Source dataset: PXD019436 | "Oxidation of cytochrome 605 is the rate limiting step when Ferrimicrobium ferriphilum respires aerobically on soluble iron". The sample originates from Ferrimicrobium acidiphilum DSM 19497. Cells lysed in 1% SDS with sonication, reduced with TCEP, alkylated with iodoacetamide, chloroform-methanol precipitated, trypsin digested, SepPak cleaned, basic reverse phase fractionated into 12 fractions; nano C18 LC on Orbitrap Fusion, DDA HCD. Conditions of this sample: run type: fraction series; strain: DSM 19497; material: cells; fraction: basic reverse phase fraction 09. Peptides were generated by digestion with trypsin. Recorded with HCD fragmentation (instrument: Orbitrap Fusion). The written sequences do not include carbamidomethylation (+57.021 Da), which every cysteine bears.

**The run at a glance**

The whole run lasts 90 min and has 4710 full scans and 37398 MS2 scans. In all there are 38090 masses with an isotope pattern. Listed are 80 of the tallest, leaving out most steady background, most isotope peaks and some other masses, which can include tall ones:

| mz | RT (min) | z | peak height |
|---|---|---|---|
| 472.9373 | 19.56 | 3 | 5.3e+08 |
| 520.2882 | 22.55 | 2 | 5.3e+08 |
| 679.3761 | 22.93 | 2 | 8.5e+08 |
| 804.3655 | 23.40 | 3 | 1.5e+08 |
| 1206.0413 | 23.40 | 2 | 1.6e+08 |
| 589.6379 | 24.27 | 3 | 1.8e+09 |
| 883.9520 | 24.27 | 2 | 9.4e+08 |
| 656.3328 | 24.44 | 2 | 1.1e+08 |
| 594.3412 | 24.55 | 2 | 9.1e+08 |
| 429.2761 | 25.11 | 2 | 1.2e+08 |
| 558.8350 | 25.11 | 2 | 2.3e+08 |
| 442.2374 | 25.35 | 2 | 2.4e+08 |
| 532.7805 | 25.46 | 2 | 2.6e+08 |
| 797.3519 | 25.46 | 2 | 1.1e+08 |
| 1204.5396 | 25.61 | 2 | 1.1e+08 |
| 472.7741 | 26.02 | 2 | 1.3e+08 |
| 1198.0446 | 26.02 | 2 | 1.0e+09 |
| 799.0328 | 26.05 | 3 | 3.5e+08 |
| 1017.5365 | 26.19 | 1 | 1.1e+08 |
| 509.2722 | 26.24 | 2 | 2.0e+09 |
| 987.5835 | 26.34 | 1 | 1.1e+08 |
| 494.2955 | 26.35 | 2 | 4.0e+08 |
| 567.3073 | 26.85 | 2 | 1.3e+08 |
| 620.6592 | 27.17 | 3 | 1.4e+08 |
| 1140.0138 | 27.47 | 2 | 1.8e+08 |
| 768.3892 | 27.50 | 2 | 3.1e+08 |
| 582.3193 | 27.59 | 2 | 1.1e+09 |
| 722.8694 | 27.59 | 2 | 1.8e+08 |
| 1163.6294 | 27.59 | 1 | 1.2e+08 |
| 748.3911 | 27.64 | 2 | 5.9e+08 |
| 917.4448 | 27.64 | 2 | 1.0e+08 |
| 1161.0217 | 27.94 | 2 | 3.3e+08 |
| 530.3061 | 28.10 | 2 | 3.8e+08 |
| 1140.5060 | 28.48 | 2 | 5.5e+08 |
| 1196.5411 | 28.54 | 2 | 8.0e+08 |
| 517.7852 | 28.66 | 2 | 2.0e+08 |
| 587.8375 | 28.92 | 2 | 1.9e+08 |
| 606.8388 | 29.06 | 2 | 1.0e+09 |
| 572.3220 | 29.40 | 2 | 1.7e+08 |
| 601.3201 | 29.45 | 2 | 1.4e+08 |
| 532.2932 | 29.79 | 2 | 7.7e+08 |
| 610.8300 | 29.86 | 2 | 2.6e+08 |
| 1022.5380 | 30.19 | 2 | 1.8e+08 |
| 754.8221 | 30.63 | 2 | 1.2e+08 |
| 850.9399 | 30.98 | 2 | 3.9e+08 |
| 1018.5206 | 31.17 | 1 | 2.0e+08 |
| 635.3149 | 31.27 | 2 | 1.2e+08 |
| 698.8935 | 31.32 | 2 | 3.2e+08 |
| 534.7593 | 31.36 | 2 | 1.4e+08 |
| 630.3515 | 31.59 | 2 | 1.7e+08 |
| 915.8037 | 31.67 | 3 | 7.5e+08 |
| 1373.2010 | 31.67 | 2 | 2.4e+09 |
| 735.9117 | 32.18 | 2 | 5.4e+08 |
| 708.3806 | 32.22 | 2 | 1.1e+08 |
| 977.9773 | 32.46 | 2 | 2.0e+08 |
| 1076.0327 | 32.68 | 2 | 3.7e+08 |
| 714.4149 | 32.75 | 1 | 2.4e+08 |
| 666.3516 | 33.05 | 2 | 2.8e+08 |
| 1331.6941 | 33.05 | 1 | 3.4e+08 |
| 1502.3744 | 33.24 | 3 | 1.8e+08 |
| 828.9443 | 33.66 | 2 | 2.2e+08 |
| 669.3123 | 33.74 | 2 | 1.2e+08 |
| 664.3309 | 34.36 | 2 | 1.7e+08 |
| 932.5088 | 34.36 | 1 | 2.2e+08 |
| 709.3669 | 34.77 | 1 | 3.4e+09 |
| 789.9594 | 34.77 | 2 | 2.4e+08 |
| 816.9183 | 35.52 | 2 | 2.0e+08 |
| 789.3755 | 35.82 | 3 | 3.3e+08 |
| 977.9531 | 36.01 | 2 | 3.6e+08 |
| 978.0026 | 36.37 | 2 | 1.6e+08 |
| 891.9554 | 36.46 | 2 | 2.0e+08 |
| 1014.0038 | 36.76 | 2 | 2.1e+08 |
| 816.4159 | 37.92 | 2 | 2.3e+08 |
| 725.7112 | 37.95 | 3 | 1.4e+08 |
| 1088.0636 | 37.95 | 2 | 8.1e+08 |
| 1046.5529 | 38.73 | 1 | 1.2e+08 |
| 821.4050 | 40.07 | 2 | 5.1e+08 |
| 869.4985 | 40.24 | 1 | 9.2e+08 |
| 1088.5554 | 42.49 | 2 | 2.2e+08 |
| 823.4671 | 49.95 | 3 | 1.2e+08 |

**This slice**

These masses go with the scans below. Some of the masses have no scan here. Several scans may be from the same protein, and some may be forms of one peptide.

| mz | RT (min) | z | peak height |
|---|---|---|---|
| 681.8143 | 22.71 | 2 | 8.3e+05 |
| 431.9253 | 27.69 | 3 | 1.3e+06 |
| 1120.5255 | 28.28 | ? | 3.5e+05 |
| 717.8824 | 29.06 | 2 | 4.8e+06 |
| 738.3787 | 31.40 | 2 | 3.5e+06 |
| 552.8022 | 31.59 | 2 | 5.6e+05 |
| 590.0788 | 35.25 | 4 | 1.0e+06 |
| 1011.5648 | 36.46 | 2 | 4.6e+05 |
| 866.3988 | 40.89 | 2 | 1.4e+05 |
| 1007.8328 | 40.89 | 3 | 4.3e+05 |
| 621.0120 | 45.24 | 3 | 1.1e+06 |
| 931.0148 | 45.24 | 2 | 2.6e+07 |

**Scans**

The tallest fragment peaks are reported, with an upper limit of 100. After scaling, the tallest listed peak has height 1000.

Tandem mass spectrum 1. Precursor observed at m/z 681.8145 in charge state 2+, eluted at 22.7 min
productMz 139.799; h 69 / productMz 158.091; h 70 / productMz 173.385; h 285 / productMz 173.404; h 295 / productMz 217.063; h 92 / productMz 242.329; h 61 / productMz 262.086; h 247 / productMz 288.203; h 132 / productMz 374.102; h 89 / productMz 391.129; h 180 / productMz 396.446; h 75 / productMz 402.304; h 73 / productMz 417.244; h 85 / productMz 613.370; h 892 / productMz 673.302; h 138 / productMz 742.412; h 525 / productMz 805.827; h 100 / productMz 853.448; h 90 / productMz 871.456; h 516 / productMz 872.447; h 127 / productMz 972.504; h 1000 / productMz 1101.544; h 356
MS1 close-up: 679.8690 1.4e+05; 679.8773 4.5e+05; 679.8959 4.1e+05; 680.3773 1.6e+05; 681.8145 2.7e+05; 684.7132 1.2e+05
Putative peptide: M[+15.9949]NETEQ[+0.9840]PVEIR
Match probability: 0.99
Close rivals: none
Assigned peaks:
288.203: y2+ +IR
417.244: y3+ +E
613.370: y5+ +PV
742.412: y6+ +Q[+0.9840]
871.456: y7+ +E
972.504: y8+ +T
1101.544: y9+ +E
262.086: b2+ +M[+15.9949]N
391.129: b3+ +E
158.091: y1-NH3+
853.448: y7-H2O+
374.102: b3-NH3+
673.302: parent-NH3++

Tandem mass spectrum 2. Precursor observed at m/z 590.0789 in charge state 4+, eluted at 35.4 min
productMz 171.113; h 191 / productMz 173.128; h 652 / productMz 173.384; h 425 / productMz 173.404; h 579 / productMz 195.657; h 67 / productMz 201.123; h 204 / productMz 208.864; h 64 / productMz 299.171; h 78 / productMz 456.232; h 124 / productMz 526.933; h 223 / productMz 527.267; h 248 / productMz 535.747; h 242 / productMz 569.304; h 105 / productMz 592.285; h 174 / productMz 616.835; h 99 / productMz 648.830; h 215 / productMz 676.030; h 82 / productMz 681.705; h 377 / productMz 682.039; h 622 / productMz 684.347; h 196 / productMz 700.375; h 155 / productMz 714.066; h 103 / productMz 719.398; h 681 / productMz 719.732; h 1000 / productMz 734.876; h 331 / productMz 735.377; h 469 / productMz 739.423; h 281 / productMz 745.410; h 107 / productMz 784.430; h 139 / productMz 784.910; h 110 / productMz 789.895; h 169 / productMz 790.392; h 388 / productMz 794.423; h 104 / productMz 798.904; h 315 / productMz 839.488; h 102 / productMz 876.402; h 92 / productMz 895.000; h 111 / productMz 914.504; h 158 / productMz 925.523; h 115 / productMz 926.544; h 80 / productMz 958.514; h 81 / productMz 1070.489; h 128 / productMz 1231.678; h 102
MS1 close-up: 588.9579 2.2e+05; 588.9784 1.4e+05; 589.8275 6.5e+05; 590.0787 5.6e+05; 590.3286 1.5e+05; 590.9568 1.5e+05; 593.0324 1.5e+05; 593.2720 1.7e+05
Putative peptide: SILGASFLSHLPAHSVAVLSGHR isolated at M+1
Match probability: 0.90
Close rivals: none
Assigned peaks:
456.232: y4+
739.423: y7+ +AVL
925.523: y9+ +SV
784.430: y15++
914.504: y17++ +FL
681.705: y20+++ +GAS
719.398: y21+++ +L
201.123: b2+ +SI
173.128: a2+
682.039: y20+++ M+1
719.732: y21+++ M+1

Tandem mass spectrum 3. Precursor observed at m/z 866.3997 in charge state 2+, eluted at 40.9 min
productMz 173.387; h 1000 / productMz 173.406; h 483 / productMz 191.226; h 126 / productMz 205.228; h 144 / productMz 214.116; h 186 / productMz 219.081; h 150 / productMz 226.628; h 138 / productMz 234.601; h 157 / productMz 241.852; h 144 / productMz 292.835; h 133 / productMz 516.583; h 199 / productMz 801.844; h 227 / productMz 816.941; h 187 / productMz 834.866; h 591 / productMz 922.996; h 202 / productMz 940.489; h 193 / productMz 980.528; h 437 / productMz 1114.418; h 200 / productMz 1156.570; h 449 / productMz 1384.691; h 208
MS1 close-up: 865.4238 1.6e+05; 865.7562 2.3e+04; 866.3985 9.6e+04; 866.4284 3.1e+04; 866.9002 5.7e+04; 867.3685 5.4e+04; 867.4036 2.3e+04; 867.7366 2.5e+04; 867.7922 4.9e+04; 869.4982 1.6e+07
Putative peptide: M[+15.9949]AEDLTDYFEGLGVR
Match probability: 0.90
Close rivals: none
Assigned peaks:
940.489: y8+
1156.570: y10+ +TD
1384.691: y12+ +DL
219.081: b2+ +M[+15.9949]A

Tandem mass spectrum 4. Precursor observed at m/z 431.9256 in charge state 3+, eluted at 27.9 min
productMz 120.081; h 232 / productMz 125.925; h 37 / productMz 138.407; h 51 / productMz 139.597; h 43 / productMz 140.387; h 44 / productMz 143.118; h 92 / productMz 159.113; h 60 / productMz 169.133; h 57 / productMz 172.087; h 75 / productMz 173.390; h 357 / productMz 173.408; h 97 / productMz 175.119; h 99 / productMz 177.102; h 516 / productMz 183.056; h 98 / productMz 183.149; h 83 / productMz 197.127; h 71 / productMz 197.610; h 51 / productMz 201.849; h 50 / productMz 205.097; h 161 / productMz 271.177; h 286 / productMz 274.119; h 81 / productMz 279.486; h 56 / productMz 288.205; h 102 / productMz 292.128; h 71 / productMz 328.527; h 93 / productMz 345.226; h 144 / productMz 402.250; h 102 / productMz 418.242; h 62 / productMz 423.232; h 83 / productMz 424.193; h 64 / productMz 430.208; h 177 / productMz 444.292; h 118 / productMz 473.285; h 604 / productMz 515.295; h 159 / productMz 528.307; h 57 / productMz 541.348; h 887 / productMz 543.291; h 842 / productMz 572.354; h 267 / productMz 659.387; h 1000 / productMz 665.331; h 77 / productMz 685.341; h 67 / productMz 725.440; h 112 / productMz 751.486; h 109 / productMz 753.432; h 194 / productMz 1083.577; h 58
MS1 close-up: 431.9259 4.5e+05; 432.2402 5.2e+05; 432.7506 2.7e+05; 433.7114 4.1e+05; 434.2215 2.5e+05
Putative peptide: RGESIPLPVVAR
Match probability: 0.99
Close rivals: none
Assigned peaks:
175.119: y1+ +R
345.226: y3+ +VA
444.292: y4+ +V
541.348: y5+ +P
271.177: y5++
751.486: y7+ +PL
172.087: b3++ +RGE
430.208: b4+ +S
543.291: b5+ +I
753.432: b7+ +PL
515.295: a5+

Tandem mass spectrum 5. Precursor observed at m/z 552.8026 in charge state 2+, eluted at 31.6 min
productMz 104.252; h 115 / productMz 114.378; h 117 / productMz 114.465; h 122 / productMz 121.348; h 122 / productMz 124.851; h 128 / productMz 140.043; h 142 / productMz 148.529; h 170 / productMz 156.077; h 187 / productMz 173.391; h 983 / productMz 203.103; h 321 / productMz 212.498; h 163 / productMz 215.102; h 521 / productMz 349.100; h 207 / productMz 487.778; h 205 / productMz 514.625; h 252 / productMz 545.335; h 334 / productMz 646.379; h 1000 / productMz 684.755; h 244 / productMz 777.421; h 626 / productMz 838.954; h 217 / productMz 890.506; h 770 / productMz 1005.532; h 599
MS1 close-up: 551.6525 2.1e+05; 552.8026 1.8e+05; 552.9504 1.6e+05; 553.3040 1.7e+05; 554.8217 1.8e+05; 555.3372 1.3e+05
Putative peptide: VDLMTGELVK
Match probability: 0.99
Close rivals: none
Assigned peaks:
545.335: y5+
646.379: y6+ +T
777.421: y7+ +M
890.506: y8+ +L
1005.532: y9+ +D
215.102: b2+ +VD

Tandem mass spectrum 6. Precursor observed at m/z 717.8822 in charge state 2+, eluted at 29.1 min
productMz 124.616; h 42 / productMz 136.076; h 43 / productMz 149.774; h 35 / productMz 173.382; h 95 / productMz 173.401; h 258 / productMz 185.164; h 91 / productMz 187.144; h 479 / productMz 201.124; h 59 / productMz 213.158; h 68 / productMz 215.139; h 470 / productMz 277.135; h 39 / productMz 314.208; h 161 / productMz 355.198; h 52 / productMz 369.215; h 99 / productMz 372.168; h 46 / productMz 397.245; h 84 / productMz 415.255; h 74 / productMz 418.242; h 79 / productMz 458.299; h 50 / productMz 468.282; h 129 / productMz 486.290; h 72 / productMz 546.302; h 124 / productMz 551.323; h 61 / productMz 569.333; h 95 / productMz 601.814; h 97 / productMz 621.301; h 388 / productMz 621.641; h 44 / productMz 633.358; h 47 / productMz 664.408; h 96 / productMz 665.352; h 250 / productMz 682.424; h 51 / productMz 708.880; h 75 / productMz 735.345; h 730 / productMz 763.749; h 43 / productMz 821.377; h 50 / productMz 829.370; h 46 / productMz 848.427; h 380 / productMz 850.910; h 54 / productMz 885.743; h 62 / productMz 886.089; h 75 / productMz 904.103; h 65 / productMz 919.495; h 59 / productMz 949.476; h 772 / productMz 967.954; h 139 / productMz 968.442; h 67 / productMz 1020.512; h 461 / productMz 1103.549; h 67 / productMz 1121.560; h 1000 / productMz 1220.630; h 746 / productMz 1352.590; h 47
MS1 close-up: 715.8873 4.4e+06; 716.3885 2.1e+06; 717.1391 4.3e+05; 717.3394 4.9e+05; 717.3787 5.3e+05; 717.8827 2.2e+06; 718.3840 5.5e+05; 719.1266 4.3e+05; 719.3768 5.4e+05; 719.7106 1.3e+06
Putative peptide: no confident match

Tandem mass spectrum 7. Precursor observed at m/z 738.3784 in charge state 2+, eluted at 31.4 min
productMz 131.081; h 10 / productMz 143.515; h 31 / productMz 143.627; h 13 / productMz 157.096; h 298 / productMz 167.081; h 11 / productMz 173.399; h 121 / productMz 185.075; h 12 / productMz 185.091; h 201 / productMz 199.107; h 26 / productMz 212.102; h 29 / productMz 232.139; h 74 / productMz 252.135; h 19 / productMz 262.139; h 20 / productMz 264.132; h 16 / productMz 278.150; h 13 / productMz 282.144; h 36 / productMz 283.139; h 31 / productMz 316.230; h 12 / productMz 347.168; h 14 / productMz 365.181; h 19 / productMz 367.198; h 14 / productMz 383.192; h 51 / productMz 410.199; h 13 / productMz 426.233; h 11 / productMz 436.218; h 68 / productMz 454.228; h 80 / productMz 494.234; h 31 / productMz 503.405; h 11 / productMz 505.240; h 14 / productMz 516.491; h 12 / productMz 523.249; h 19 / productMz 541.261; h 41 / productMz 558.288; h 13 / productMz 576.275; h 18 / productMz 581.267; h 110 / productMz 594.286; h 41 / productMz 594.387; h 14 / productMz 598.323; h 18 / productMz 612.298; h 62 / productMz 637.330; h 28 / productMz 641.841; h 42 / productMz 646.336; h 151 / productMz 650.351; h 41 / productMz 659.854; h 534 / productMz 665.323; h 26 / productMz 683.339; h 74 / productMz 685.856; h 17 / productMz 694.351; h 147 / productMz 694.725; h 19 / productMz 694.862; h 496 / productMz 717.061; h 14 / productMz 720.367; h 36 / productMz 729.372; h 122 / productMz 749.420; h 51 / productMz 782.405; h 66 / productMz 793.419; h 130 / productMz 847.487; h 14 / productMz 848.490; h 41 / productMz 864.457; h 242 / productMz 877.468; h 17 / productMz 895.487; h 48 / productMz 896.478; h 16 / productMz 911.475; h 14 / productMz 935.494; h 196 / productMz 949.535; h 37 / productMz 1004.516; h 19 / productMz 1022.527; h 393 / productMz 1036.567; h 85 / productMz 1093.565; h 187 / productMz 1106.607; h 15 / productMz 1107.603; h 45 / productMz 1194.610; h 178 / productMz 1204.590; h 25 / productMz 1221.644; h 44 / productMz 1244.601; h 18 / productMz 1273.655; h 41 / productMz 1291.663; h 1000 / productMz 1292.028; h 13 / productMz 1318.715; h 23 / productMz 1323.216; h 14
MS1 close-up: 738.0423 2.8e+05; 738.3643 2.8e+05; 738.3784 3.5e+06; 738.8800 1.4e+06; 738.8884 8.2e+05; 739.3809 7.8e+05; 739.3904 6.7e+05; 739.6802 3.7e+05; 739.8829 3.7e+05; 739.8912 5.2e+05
Putative peptide: SPPTASAAVLSFDGR
Match probability: 0.99
Close rivals: none
Assigned peaks:
232.139: y2+ +GR
347.168: y3+ +D
494.234: y4+ +F
581.267: y5+ +S
694.351: y6+ +L
793.419: y7+ +V
864.457: y8+ +A
935.494: y9+ +A
1022.527: y10+ +S
1093.565: y11+ +A
1194.610: y12+ +T
1291.663: y13+ +P
646.336: y13++
694.862: y14++ +P
185.091: b2+ +SP
282.144: b3+ +P
383.192: b4+ +T
454.228: b5+ +A
541.261: b6+ +S
612.298: b7+ +A
683.339: b8+ +A
782.405: b9+ +V
895.487: b10+ +L
1004.516: y10-H2O+
1273.655: y13-H2O+
637.330: y13-H2O++
685.856: y14-H2O++
167.081: b2-H2O+
264.132: b3-H2O+
365.181: b4-H2O+
436.218: b5-H2O+
523.249: b6-H2O+
594.286: b7-H2O+
665.323: b8-H2O+
157.096: a2+
426.233: a5+
729.372: parent-H2O++
199.107: PT internal
367.198: PPTA internal

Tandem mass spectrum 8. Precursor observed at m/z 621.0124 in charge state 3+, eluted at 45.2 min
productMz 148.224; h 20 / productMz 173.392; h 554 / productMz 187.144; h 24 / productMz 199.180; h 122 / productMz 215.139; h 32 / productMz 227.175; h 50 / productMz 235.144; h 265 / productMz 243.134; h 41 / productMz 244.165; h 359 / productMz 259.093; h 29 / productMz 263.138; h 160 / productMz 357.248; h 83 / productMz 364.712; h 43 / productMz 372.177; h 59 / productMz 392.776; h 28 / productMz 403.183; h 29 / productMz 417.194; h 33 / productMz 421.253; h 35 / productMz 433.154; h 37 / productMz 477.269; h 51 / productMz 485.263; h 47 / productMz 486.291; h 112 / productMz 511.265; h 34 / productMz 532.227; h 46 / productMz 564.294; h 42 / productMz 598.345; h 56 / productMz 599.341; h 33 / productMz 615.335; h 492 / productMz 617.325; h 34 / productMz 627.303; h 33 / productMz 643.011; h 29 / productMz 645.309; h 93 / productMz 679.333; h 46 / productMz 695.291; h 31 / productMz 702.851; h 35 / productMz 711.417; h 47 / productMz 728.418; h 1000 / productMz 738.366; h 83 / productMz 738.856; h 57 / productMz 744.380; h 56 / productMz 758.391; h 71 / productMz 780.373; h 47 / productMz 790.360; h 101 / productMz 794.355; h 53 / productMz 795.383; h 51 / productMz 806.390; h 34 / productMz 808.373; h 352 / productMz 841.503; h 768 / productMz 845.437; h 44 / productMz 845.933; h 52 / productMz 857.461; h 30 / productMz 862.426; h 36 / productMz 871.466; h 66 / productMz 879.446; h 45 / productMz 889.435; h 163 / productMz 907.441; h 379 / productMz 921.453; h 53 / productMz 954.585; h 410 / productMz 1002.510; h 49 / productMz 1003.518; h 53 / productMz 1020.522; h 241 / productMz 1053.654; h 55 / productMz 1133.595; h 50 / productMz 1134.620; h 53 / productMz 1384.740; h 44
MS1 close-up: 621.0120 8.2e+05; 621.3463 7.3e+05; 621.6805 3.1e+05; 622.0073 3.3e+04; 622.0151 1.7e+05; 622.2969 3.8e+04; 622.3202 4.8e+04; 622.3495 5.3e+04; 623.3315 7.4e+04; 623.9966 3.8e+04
Putative peptide: YVLTSDEVLLLEELPK
Match probability: 0.99
Close rivals: none
Assigned peaks:
244.165: y2+ +PK
357.248: y3+ +L
486.291: y4+ +E
615.335: y5+ +E
728.418: y6+ +L
364.712: y6++
841.503: y7+ +L
421.253: y7++
954.585: y8+ +L
1053.654: y9+ +V
1384.740: y12+ +SDE
263.138: b2+ +YV
477.269: b4+ +LT
564.294: b5+ +S
679.333: b6+ +D
808.373: b7+ +E
907.441: b8+ +V
1020.522: b9+ +L
1133.595: b10+ +L
790.360: b7-H2O+
889.435: b8-H2O+
1002.510: b9-H2O+
235.144: a2+
780.373: a7+
879.446: a8+
187.144: LT-CO internal
199.180: LL-CO internal
215.139: LT internal
227.175: LL internal
243.134: LE internal
259.093: EE internal
372.177: LEE internal
417.194: LTSD internal
433.154: TSDE internal
1003.518: b9-H2O+ M+1

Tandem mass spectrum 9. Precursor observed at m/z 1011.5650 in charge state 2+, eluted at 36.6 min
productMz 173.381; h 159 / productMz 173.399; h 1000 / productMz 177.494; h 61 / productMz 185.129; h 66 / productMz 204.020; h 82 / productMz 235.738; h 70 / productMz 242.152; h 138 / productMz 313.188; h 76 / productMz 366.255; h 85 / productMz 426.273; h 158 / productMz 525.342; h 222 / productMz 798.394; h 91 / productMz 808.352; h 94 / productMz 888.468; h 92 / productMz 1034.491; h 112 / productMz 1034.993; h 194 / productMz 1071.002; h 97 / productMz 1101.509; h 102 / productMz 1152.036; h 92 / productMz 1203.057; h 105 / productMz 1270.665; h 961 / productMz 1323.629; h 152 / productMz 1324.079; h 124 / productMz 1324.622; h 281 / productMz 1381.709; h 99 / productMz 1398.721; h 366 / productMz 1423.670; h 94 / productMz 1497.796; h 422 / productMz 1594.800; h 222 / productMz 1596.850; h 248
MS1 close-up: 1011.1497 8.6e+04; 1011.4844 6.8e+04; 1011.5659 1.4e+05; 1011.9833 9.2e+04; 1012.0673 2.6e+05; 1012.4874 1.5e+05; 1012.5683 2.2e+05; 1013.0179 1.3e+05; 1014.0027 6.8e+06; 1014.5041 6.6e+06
Putative peptide: VAAAIVVQPSVVIDQEDLR
Match probability: 0.90
Close rivals: none
Assigned peaks:
1270.665: y11+
1398.721: y12+ +Q
1497.796: y13+ +V
1596.850: y14+ +V
242.152: b3+ +VAA
313.188: b4+ +A
426.273: b5+ +I
525.342: b6+ +V
1381.709: y12-NH3+
185.129: AI internal

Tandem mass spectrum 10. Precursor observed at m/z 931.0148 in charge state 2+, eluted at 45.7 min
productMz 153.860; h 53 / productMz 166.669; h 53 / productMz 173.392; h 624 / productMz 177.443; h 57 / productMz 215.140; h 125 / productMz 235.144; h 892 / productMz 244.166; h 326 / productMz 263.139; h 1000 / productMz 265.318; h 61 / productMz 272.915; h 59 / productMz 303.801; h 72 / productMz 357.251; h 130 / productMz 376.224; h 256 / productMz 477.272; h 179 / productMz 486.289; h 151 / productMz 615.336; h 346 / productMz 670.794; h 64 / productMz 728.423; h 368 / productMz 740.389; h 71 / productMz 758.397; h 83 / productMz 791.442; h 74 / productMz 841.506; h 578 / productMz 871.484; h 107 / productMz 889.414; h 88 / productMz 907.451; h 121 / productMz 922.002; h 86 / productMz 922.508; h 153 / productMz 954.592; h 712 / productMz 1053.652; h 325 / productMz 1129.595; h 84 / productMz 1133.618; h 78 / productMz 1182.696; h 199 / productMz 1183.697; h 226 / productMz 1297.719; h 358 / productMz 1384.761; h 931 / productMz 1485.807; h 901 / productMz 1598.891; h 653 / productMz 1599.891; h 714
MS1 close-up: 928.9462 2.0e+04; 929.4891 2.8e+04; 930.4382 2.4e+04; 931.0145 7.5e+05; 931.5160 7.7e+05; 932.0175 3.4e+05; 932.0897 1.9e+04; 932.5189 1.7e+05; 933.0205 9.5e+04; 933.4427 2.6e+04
The same neutral mass as scan 8, at another charge and at about the same time. The peaks in common include scan 8's y3+, y4+, y5+, y6+, y7+, y8+, y9+ and y12+.
Putative peptide: YVLTSDEVLLLEELPK
Match probability: 0.99
Close rivals: none
Assigned peaks:
244.166: y2+ +PK
357.251: y3+ +L
486.289: y4+ +E
615.336: y5+ +E
728.423: y6+ +L
841.506: y7+ +L
954.592: y8+ +L
1053.652: y9+ +V
1182.696: y10+ +E
1297.719: y11+ +D
1384.761: y12+ +S
1485.807: y13+ +T
1598.891: y14+ +L
263.139: b2+ +YV
376.224: b3+ +L
477.272: b4+ +T
907.451: b8+
1133.618: b10+ +LL
791.442: y14-NH3++
235.144: a2+
922.002: parent-H2O++
922.508: parent-NH3++
215.140: LT internal
1183.697: y10+ M+1
1599.891: y14+ M+1

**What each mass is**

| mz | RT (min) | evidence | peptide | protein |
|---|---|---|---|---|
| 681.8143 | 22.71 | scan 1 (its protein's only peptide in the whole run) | M[+15.9949]NETEQ[+0.9840]PVEIR | Uncharacterized protein (A0A0D8FTE0) (rests on one peptide) |
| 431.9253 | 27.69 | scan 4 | RGESIPLPVVAR | uvrB2 |
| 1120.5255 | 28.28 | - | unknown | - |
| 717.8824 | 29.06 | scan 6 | unknown | - |
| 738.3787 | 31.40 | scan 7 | SPPTASAAVLSFDGR | wbbL3 |
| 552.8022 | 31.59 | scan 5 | VDLMTGELVK | uvrB2 |
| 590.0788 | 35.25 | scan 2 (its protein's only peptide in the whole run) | SILGASFLSHLPAHSVAVLSGHR isolated at M+1 | qacA4 (rests on one peptide) |
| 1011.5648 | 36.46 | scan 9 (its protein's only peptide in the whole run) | VAAAIVVQPSVVIDQEDLR | lcfB1 (rests on one peptide) |
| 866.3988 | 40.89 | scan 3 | M[+15.9949]AEDLTDYFEGLGVR | uvrB2 |
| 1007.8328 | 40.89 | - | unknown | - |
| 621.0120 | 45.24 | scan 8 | YVLTSDEVLLLEELPK | lpdG |
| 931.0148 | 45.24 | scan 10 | YVLTSDEVLLLEELPK | lpdG |

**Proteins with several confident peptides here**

- Scans 3, 4 and 5: 3 peptides of UvrABC system protein B (uvrB2, A0A0D8FUI3). These scans cover residues 162-173, 225-234 and 455-469 of its 661 residues.